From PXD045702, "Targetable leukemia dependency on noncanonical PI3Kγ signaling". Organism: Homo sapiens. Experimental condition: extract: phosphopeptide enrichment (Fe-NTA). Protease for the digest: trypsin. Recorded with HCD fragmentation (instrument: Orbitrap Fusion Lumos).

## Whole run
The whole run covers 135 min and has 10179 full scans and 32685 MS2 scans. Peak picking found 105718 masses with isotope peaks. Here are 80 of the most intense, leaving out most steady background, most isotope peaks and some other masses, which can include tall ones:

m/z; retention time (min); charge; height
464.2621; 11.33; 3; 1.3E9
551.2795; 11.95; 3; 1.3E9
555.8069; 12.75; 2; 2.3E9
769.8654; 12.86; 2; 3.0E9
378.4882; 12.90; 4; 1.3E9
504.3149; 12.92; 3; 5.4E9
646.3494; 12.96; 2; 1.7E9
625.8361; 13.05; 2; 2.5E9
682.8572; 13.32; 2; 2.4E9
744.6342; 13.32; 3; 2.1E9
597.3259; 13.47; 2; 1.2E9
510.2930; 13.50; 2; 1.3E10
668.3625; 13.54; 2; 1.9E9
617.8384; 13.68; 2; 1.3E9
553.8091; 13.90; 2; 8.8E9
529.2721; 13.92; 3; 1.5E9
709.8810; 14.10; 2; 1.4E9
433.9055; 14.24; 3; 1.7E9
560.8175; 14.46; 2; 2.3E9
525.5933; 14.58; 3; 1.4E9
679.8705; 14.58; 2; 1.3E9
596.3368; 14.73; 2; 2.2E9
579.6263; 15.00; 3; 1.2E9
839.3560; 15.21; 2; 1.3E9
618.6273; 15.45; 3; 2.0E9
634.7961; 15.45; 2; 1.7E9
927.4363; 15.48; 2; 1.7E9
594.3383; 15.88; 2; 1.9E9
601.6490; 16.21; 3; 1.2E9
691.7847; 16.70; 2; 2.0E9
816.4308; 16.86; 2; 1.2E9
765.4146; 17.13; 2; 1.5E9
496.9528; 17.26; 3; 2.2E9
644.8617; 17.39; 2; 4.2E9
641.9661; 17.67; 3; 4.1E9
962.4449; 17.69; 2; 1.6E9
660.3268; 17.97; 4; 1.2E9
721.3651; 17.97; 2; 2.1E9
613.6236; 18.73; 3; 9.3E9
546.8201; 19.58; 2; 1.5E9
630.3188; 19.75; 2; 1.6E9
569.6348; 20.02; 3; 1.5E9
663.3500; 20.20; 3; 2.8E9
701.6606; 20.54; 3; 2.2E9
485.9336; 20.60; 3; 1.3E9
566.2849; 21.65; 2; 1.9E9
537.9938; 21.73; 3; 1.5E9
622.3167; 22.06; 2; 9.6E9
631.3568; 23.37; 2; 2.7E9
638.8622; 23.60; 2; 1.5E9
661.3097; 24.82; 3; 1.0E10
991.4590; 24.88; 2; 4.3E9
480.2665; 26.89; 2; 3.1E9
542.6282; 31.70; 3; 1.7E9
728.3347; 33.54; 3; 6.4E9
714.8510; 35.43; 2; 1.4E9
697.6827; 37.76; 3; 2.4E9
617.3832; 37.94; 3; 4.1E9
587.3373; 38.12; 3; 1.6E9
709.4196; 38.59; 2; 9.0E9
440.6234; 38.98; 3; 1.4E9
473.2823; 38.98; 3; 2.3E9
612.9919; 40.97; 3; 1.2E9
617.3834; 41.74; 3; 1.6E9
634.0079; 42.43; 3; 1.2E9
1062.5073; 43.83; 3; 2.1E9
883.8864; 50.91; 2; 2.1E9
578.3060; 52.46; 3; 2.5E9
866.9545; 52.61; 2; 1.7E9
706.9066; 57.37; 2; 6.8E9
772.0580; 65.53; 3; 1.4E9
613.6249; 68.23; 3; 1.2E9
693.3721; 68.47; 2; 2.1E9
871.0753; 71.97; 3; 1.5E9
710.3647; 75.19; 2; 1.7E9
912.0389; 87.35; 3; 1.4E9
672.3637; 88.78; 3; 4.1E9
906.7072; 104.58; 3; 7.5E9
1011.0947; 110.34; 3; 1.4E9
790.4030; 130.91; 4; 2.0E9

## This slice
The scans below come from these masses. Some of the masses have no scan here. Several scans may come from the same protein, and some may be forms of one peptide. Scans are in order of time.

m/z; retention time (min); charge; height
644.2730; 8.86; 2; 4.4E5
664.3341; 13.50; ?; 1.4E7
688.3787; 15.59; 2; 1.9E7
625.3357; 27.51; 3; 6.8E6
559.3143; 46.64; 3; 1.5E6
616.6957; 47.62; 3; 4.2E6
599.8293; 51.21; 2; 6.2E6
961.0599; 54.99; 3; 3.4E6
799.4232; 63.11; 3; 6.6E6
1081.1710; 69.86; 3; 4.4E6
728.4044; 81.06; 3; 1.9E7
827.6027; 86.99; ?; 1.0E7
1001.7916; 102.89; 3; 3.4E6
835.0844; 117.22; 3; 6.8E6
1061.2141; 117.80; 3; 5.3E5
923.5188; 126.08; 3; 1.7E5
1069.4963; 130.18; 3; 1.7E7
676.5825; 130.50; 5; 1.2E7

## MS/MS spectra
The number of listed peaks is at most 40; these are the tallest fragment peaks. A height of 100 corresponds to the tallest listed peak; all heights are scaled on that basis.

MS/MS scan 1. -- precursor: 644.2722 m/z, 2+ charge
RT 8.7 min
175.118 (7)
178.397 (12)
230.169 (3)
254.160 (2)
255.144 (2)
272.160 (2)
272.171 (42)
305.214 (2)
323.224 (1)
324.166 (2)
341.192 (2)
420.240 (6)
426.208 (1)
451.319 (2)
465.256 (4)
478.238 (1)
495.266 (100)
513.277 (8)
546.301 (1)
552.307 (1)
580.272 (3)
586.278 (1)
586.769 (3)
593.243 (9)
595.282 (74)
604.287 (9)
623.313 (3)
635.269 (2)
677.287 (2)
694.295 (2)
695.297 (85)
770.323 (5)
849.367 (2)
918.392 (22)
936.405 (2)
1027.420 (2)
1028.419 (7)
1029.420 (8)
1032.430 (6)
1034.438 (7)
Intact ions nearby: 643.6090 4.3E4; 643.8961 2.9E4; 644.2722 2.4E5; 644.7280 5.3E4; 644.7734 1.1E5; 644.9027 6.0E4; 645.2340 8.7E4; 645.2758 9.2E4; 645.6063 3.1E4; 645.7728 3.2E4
Fragment matches:
- 175.118: y1
- 272.171: y2
- 593.243: y5
- 420.240: b1
- 580.272: b2
- 695.297: b3
- 849.367: b5
- 254.160: y2-H2O
- 255.144: y2-NH3
- 341.192: y3-H3PO4
- 495.266: y5-H3PO4
- 770.323: y7-H3PO4
- 677.287: b3-H2O
- 918.392: b6-H3PO4
- 595.282: precursor-H3PO4++
- 635.269: precursor-H2O++
- 305.214: tag ion
Candidate sequences:
#1 (+304.21)-DC(+57.02)DPGS(+79.97)PR	99%

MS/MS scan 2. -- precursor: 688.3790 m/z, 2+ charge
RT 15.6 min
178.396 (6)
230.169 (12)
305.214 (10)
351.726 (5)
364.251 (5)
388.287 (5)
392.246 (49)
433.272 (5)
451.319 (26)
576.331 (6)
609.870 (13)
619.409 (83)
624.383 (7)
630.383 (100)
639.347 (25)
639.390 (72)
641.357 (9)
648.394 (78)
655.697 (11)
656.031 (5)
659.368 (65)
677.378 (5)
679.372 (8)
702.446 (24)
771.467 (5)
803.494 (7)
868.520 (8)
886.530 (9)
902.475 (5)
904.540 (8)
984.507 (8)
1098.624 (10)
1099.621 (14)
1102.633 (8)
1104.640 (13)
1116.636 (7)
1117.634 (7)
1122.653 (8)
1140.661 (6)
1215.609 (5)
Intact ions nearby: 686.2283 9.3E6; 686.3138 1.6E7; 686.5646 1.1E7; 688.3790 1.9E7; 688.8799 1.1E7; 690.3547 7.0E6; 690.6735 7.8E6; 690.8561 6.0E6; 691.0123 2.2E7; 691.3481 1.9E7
Fragment matches:
- 451.319: y1
- 619.409: y3
- 984.507: y6
- 392.246: b1
- 576.331: b3
- 702.446: y4-H3PO4
- 351.726: y4-H3PO4++
- 886.530: y6-H3PO4
- 659.368: b4-H3PO4
- 364.251: a1
- 639.390: precursor-H3PO4++
- 679.372: precursor-H2O++
- 305.214: tag ion
Candidate sequences:
#1 (+304.21)-SPST(+79.97)PAK(+304.21)	90%

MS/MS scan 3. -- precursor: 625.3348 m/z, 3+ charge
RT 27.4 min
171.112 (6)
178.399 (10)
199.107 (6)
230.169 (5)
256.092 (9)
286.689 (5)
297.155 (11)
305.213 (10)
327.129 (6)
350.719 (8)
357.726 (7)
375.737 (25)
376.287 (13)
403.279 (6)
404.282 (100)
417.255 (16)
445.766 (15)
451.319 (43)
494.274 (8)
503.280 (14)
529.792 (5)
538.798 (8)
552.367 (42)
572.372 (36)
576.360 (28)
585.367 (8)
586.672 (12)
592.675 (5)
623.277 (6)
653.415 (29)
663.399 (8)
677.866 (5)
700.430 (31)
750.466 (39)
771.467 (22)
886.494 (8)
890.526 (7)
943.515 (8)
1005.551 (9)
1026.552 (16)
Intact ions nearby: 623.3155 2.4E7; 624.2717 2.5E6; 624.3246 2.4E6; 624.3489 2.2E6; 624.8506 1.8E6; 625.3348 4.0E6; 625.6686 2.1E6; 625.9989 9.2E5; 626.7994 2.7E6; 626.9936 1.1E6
Fragment matches:
- 451.319: y1
- 552.367: y2
- 653.415: y3
- 750.466: y4
- 375.737: y4++
- 404.282: b1
- 572.372: b3
- 700.430: b4
- 771.467: b5
- 886.494: b6
- 943.515: b7
- 417.255: y5-H3PO4++
- 890.526: y6-H3PO4
- 445.766: y6-H3PO4++
- 1005.551: y7-H3PO4
- 503.280: y7-H3PO4++
- 538.798: y8-H3PO4++
- 1026.552: b8-H3PO4
- 376.287: a1
- 592.675: precursor-H3PO4+++
- 171.112: internal PT-CO
- 199.107: internal PT
- 297.155: internal PAQ
- 305.213: tag ion
Candidate sequences:
#1 (+304.21)-VPAQAN(+0.98)GT(+79.97)PTTK(+304.21)	90%

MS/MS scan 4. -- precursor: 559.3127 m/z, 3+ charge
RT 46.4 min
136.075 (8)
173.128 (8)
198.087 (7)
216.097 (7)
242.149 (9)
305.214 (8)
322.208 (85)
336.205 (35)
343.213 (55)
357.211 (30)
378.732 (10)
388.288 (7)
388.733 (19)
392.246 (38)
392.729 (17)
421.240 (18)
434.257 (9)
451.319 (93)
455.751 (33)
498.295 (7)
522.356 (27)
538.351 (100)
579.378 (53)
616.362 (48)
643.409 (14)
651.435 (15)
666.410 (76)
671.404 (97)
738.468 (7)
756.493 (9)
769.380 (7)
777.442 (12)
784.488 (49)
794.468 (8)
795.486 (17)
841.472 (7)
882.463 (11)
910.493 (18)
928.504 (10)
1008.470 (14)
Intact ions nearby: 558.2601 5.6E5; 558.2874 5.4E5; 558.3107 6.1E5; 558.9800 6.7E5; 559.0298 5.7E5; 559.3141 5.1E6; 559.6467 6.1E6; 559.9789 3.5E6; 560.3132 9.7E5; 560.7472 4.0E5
Fragment matches:
- 451.319: y1
- 522.356: y2
- 579.378: y3
- 666.410: y4
- 794.468: y5
- 392.246: b1
- 769.380: b4
- 882.463: b5
- 777.442: y5-NH3
- 388.733: y5-H2O++
- 671.404: b4-H3PO4
- 784.488: b5-H3PO4
- 198.087: internal QS-H2O
- 216.097: internal QS
- 242.149: internal LQ
- 305.214: tag ion
Candidate sequences:
#1 (+304.21)-SPS(+79.97)LLQSGAK(+304.21)	98%

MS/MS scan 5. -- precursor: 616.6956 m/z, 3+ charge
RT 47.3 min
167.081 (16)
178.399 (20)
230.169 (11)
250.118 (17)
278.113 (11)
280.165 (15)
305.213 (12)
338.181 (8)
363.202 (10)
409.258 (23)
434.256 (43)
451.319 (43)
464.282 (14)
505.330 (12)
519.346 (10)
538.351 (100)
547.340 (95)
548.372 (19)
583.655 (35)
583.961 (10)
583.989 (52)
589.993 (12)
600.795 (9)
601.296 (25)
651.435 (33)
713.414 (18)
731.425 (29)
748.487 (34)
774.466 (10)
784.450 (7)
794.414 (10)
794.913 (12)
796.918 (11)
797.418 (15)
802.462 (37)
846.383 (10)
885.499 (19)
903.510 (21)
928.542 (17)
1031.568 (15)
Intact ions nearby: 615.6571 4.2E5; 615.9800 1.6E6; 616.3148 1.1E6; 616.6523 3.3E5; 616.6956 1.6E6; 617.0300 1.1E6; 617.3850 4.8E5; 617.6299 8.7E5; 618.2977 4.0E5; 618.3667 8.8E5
Fragment matches:
- 451.319: y1
- 538.351: y2
- 651.435: y3
- 748.487: y4
- 409.258: y5++
- 434.256: b1
- 547.340: b2
- 731.425: b4
- 802.462: b5
- 903.510: b6
- 1031.568: b7
- 928.542: y6-NH3
- 464.282: y6-H2O++
- 713.414: b4-H2O
- 784.450: b5-H2O
- 885.499: b6-H2O
- 519.346: a2
- 774.466: a5
- 167.081: internal S(-18.01)P
- 280.165: internal S(-18.01)PI
- 305.213: tag ion
Candidate sequences:
#1 (+304.21)-EIPSATQS(-18.01)PISK(+304.21)	90%

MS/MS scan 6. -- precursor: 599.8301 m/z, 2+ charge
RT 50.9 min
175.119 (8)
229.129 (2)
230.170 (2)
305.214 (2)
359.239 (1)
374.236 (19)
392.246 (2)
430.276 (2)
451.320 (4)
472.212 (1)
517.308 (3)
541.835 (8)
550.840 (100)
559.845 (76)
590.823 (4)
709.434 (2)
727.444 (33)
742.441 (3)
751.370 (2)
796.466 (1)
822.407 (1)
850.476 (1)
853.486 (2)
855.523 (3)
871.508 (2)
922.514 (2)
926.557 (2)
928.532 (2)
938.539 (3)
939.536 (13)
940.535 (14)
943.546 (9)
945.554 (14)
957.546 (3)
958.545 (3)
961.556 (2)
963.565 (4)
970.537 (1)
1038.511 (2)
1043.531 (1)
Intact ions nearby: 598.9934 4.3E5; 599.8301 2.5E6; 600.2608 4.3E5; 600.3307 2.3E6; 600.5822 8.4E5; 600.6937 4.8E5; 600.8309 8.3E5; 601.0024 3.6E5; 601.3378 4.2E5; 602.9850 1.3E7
Fragment matches:
- 175.119: y1
- 359.239: y3
- 430.276: y4
- 517.308: y5
- 727.444: y7
- 472.212: b1
- 229.129: y2-NH3
- 709.434: y7-H2O
- 751.370: b4-H2O
- 742.441: b5-H3PO4
- 822.407: b5-H2O
- 855.523: b6-H3PO4
- 926.557: b7-H3PO4
- 550.840: precursor-H3PO4++
- 590.823: precursor-H2O++
- 305.214: tag ion
Candidate sequences:
#1 (+304.21)-S(+79.97)PLSALAR	99%

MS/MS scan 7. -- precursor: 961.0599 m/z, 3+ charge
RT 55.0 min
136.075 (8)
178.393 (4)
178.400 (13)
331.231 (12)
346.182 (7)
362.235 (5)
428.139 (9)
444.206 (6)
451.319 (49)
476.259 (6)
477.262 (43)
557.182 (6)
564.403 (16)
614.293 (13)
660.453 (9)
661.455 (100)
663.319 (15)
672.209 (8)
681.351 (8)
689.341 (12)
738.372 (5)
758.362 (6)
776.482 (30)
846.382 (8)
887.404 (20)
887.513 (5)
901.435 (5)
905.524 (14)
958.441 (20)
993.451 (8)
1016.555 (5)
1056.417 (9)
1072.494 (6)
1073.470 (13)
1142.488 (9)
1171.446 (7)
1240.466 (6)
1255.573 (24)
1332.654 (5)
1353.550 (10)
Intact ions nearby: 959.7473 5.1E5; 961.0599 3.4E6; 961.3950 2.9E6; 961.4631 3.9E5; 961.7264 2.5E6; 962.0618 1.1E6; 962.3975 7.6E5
Fragment matches:
- 451.319: y1
- 564.403: y2
- 661.455: y3
- 331.231: y3++
- 776.482: y4
- 905.524: y5
- 362.235: b1
- 477.262: b2
- 689.341: b4
- 1056.417: b7
- 1171.446: b8
- 887.513: y5-H2O
- 1016.555: y6-NH3
- 1332.654: y9-H3PO4
- 758.362: b5-H3PO4
- 887.404: b6-H3PO4
- 958.441: b7-H3PO4
- 1073.470: b8-H3PO4
- 1240.466: b9-H3PO4
- 1353.550: b10-H3PO4
Candidate sequences:
#1 (+304.21)-GDPDS(+79.97)EADS(+79.97)IDS(+79.97)DQEDPLK(+304.21)	99%

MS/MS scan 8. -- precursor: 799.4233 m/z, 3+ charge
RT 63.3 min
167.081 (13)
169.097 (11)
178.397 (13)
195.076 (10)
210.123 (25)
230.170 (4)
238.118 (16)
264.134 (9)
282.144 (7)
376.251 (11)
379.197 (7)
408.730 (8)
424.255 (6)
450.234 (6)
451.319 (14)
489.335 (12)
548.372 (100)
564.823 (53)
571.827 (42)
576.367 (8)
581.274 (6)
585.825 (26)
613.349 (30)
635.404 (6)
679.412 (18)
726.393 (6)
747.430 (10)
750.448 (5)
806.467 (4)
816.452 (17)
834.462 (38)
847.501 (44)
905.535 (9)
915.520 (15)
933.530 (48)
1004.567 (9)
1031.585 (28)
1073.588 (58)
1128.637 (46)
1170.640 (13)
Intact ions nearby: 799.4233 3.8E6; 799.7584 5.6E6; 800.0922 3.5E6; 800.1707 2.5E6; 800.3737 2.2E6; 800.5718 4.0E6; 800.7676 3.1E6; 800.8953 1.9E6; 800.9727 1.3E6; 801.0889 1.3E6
Fragment matches:
- 451.319: y1
- 548.372: y2
- 679.412: y3
- 750.448: y4
- 847.501: y5
- 424.255: y5++
- 1031.585: y7
- 1128.637: y8
- 564.823: y8++
- 613.349: y9++
- 376.251: b1
- 489.335: b2
- 576.367: b3
- 747.430: b6
- 834.462: b7
- 933.530: b8
- 1004.567: b9
- 816.452: b7-H2O
- 915.520: b8-H2O
- 1073.588: b10-H3PO4
- 1170.640: b11-H3PO4
- 806.467: a7
- 905.535: a8
- 169.097: internal PA
- 264.134: internal PPS-H2O
- 282.144: internal PPS
- 379.197: internal PPPS
- 450.234: internal PPSPA
- 581.274: internal PPSPAM
Candidate sequences:
#1 (+304.21)-ALSGGGSVAS(+79.97)PPPSPAMPK(+304.21)	99%

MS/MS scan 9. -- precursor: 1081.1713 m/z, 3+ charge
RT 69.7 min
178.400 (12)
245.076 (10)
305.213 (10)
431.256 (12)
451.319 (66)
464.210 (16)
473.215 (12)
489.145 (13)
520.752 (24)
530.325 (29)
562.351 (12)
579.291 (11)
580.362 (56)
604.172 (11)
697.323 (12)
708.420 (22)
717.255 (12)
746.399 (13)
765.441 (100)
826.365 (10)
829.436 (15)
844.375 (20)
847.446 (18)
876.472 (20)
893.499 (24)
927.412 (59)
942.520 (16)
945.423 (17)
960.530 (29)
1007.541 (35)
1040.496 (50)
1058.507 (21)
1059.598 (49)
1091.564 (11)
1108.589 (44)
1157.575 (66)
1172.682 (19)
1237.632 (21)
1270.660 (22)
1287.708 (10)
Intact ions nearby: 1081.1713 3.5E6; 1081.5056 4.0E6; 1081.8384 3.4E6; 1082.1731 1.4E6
Fragment matches:
- 451.319: y1
- 580.362: y2
- 708.420: y3
- 765.441: y4
- 893.499: y5
- 1007.541: y6
- 1108.589: y7
- 1237.632: y8
- 844.375: b5
- 945.423: b6
- 1058.507: b7
- 1157.575: b8
- 1270.660: b9
- 562.351: y2-H2O
- 876.472: y5-NH3
- 1091.564: y7-NH3
- 431.256: b2-H3PO4
- 530.325: b3-H3PO4
- 697.323: b4-H2O
- 746.399: b5-H3PO4
- 826.365: b5-H2O
- 847.446: b6-H3PO4
- 927.412: b6-H2O
- 960.530: b7-H3PO4
- 1040.496: b7-H2O
- 1059.598: b8-H3PO4
- 1172.682: b9-H3PO4
- 1287.708: b10-H3PO4
- 245.076: internal DE
- 489.145: internal DDEE
- 305.213: tag ion
Candidate sequences:
#1 (+304.21)-GS(+79.97)VSETIVIDDEEDMETNQGQEK(+304.21)	99%

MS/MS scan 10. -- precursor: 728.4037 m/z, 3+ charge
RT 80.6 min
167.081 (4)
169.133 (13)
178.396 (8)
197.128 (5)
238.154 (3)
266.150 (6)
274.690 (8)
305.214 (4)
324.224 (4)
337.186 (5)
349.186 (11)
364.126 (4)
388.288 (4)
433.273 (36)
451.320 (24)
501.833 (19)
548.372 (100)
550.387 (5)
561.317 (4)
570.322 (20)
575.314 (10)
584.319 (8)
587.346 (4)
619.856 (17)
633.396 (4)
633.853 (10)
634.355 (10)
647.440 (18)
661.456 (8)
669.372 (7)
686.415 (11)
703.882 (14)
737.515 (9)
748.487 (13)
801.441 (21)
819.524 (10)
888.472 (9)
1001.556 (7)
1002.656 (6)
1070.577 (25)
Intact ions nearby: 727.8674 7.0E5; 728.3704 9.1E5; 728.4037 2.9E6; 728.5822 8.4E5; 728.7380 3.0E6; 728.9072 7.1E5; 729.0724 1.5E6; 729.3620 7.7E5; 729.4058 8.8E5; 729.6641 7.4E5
Fragment matches:
- 451.320: y1
- 548.372: y2
- 274.690: y2++
- 661.456: y3
- 748.487: y4
- 819.524: y5
- 433.273: b1
- 587.346: b3
- 686.415: b4
- 801.441: b5
- 888.472: b6
- 1001.556: b7
- 570.322: b3-NH3
- 1070.577: b8-H3PO4
- 169.133: internal PV-CO
- 197.128: internal PV
- 364.126: internal S(+79.97)PV
- 305.214: tag ion
Candidate sequences:
#1 (+304.21)-QPGVDSLS(+79.97)PVASLPK(+304.21)	99%

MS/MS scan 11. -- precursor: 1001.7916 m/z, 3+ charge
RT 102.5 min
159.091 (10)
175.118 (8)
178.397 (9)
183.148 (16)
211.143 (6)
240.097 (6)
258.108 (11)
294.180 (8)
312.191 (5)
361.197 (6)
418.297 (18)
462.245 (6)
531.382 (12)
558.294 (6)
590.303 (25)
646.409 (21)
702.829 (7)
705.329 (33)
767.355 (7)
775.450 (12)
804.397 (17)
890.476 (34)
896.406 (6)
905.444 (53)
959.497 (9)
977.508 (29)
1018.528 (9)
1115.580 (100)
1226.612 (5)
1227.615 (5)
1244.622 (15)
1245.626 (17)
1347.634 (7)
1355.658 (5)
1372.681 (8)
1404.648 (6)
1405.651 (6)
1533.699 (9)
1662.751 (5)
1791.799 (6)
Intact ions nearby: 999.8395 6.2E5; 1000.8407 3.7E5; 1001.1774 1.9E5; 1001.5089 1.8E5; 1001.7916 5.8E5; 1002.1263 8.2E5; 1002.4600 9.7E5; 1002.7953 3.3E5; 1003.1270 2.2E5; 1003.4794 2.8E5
Fragment matches:
- 175.118: y1
- 361.197: y2
- 462.245: y3
- 590.303: y4
- 705.329: y5
- 804.397: y6
- 905.444: y7
- 1018.528: y8
- 1115.580: y9
- 558.294: y9++
- 1244.622: y10
- 1372.681: y11
- 418.297: b1
- 531.382: b2
- 646.409: b3
- 775.450: b4
- 890.476: b5
- 977.508: b6
- 1226.612: y10-H2O
- 1355.658: y11-NH3
- 959.497: b6-H2O
- 1347.634: b9-H3PO4
- 1404.648: b10-H3PO4
- 1533.699: b11-H3PO4
- 183.148: internal PI-CO
- 211.143: internal PI
- 240.097: internal EQ-H2O
- 258.108: internal EQ
- 294.180: internal PIT-H2O
- 312.191: internal PIT
- 159.091: immonium W
- 1227.615: y10-H2O isotope
- 1245.626: y10 isotope
- 1405.651: b10-H3PO4 isotope
Candidate sequences:
#1 (+304.21)-ILDEDSWS(+79.97)DGEQEPITVDQTWR	95%

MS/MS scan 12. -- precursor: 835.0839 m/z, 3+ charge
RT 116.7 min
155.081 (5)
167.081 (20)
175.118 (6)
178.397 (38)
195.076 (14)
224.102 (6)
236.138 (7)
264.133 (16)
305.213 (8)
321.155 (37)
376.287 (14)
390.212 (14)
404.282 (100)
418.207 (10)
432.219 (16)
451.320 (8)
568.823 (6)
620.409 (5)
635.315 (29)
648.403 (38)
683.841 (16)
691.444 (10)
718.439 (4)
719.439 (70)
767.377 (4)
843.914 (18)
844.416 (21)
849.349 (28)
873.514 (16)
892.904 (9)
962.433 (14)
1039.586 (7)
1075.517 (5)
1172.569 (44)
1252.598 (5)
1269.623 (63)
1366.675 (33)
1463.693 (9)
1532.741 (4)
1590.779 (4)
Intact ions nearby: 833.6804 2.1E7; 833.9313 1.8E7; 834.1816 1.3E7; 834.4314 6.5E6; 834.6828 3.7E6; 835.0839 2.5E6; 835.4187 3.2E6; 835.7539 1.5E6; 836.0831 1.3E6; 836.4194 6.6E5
Fragment matches:
- 175.118: y1
- 432.219: y3
- 849.349: y7
- 962.433: y8
- 1075.517: y9
- 1172.569: y10
- 1269.623: y11
- 635.315: y11++
- 1366.675: y12
- 683.841: y12++
- 892.904: y16++
- 404.282: b1
- 648.403: b3
- 719.439: b4
- 873.514: b6
- 1252.598: y11-NH3
- 1532.741: y14-H3PO4
- 843.914: y16-H3PO4++
- 1039.586: b8-H3PO4
- 376.287: a1
- 620.409: a3
- 691.444: a4
- 155.081: internal PG
- 305.213: tag ion
- 844.416: y16-H3PO4++ isotope
Candidate sequences:
#1 (+304.21)-VPFAPGPS(+79.97)PPPLLGNMDQER	99%

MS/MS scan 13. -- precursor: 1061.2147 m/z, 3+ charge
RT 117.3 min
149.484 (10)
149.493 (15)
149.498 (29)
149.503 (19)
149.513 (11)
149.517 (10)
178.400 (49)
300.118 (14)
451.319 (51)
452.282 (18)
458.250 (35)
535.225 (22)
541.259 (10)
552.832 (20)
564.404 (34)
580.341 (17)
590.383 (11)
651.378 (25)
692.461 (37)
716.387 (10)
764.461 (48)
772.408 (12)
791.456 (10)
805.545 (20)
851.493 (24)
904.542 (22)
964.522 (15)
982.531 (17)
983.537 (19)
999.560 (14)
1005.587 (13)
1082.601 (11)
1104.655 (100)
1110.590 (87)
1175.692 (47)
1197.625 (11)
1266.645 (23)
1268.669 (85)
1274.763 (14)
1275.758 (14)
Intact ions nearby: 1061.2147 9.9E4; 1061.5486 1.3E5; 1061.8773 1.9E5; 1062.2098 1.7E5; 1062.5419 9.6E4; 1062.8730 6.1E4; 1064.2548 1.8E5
Fragment matches:
- 451.319: y1
- 564.404: y2
- 692.461: y3
- 805.545: y4
- 1104.655: y7
- 552.832: y7++
- 1175.692: y8
- 1274.763: y9
- 452.282: b1
- 580.341: b2
- 651.378: b3
- 764.461: b4
- 851.493: b5
- 982.531: b6
- 1110.590: b7
- 1197.625: b8
- 964.522: b6-H2O
- 1266.645: b9-H3PO4
- 1082.601: a7
- 300.118: internal PSD
- 541.259: internal PSDIQ
- 983.537: b6 isotope
- 1275.758: y9 isotope
Candidate sequences:
#1 (+304.21)-FQALSMQSS(+79.97)PNGQFVAPSDIQLK(+304.21)	98%

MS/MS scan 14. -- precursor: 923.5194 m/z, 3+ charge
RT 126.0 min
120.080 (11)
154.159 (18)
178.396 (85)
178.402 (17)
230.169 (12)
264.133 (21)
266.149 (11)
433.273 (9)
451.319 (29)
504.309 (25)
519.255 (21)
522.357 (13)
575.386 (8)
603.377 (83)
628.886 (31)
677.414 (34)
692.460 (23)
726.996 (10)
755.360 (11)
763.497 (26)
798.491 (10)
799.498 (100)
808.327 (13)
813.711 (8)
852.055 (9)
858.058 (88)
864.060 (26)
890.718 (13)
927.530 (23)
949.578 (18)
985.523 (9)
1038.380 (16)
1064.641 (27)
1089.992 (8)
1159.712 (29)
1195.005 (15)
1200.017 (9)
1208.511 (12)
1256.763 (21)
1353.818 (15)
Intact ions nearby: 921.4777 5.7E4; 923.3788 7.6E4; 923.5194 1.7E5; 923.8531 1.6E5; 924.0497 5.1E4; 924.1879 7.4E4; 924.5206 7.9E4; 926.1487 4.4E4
Fragment matches:
- 451.319: y1
- 522.357: y2
- 692.460: y4
- 763.497: y5
- 949.578: y6
- 1159.712: y8
- 1256.763: y9
- 628.886: y9++
- 1353.818: y10
- 677.414: y10++
- 985.523: y16++
- 433.273: b1
- 504.309: b2
- 603.377: b3
- 799.498: b5
- 1064.641: b8
- 575.386: a3
- 266.149: internal PPA
Candidate sequences:
#1 (+304.21)-QAVPVPPAPSS(+79.97)PPPLWAGLAK(+304.21)	80%
#2 (+304.21)-QAVPVPPAPS(+79.97)SPPPLWAGLAK(+304.21)	15%

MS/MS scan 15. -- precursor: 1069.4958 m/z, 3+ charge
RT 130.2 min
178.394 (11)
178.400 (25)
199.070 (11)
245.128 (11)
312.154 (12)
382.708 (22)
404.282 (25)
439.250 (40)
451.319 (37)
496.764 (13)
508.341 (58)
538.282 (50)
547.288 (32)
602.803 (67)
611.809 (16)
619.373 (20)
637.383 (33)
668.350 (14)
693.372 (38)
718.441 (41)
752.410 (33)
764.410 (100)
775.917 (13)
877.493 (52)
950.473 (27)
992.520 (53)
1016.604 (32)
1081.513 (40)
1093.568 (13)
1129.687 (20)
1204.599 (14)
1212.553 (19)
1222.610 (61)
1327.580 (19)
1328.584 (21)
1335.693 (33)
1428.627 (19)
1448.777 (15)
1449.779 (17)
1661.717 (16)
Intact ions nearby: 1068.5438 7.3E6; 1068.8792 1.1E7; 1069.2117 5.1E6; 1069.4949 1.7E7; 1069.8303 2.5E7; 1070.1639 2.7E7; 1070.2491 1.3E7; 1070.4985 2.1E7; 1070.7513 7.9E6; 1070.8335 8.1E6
Fragment matches:
- 451.319: y1
- 508.341: y2
- 637.383: y3
- 752.410: y4
- 404.282: b1
- 693.372: b4
- 764.410: b5
- 877.493: b6
- 992.520: b7
- 1093.568: b8
- 1222.610: b9
- 1335.693: b10
- 1448.777: b11
- 619.373: y3-H2O
- 950.473: y6-H3PO4
- 1081.513: y7-H3PO4
- 1212.553: y8-H3PO4
- 1327.580: y9-H3PO4
- 1428.627: y10-H3PO4
- 1204.599: b9-H2O
- 1328.584: y9-H3PO4 isotope
- 1449.779: b11 isotope
Candidate sequences:
#1 (+304.21)-VSSDALDTELLTMTDMMS(+79.97)EDEGK(+304.21)	99%

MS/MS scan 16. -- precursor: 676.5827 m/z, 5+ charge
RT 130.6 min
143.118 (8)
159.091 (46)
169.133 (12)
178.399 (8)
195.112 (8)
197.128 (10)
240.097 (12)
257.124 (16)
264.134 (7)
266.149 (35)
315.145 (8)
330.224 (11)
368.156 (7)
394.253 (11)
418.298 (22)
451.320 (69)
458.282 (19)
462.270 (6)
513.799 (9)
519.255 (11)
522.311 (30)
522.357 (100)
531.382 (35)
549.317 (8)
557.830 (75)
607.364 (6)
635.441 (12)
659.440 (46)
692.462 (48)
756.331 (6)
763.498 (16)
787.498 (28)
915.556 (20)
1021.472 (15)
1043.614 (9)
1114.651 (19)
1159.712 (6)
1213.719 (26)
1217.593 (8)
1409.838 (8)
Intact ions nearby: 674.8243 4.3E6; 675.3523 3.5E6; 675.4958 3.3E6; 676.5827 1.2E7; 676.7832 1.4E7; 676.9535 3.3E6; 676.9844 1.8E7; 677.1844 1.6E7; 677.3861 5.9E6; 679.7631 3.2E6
Fragment matches:
- 451.320: y1
- 522.357: y2
- 635.441: y3
- 692.462: y4
- 763.498: y5
- 1159.712: y8
- 418.298: b1
- 531.382: b2
- 659.440: b3
- 787.498: b4
- 915.556: b5
- 1043.614: b6
- 1114.651: b7
- 1213.719: b8
- 1409.838: b10
- 169.133: internal VP-CO
- 195.112: internal PP
- 197.128: internal VP
- 257.124: internal QQ
- 266.149: internal PPA
- 315.145: internal WAG
- 462.270: internal PVPPA
- 159.091: immonium W
Candidate sequences:
#1 (+304.21)-LLQQQQAVPVPPAPSS(+79.97)PPPLWAGLAK(+304.21)	80%
#2 (+304.21)-LLQQQQAVPVPPAPS(+79.97)SPPPLWAGLAK(+304.21)	20%

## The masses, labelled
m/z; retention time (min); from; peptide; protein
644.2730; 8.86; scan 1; (+304.21)-DC(+57.02)DPGS(+79.97)PR; HDLBP
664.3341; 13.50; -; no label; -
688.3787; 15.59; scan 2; (+304.21)-SPST(+79.97)PAK(+304.21); MYBBP1A
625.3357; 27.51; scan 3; (+304.21)-VPAQAN(+0.98)GT(+79.97)PTTK(+304.21); MYBBP1A
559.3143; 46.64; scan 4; (+304.21)-SPS(+79.97)LLQSGAK(+304.21); MYBBP1A
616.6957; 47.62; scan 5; (+304.21)-EIPSATQS(-18.01)PISK(+304.21); MYBBP1A
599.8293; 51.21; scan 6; (+304.21)-S(+79.97)PLSALAR; MYBBP1A
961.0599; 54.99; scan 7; (+304.21)-GDPDS(+79.97)EADS(+79.97)IDS(+79.97)DQEDPLK(+304.21); KANSL2
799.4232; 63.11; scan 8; (+304.21)-ALSGGGSVAS(+79.97)PPPSPAMPK(+304.21); GIGYF1
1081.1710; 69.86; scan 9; (+304.21)-GS(+79.97)VSETIVIDDEEDMETNQGQEK(+304.21); ZMYM2
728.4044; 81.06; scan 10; (+304.21)-QPGVDSLS(+79.97)PVASLPK(+304.21); ZMYM2
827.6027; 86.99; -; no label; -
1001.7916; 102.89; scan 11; (+304.21)-ILDEDSWS(+79.97)DGEQEPITVDQTWR; KANSL2
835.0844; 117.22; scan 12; (+304.21)-VPFAPGPS(+79.97)PPPLLGNMDQER; GIGYF1
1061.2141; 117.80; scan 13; (+304.21)-FQALSMQSS(+79.97)PNGQFVAPSDIQLK(+304.21); ZMYM2
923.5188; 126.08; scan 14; (+304.21)-QAVPVPPAPSS(+79.97)PPPLWAGLAK(+304.21) (site uncertain); GIGYF1
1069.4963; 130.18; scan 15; (+304.21)-VSSDALDTELLTMTDMMS(+79.97)EDEGK(+304.21); ZMYM2
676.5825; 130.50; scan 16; (+304.21)-LLQQQQAVPVPPAPSS(+79.97)PPPLWAGLAK(+304.21) (site uncertain); GIGYF1

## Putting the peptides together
- Scans 2, 3, 4, 5 and 6: 5 peptides of Myb-binding protein 1A (MYBBP1A, Q9BQG0). These scans cover residues 1156-1167, 1220-1231, 1241-1247, 1290-1297 and 1308-1317 of its 1328 residues.
- Scans 7 and 11: 2 peptides of KAT8 regulatory NSL complex subunit 2 (KANSL2, Q9H9L4). These scans cover residues 142-182 of its 492 residues.
- Scans 8, 12, 14 and 16: 4 peptides of GRB10-interacting GYF protein 1 (GIGYF1, O75420). These scans cover residues 15-33, 531-550 and 741-766 of its 1035 residues.
- Scans 9, 10, 13 and 15: 4 peptides of Zinc finger MYM-type protein 2 (ZMYM2, Q9UBW7). These scans cover residues 111-133, 298-312, 616-638 and 941-963 of its 1377 residues.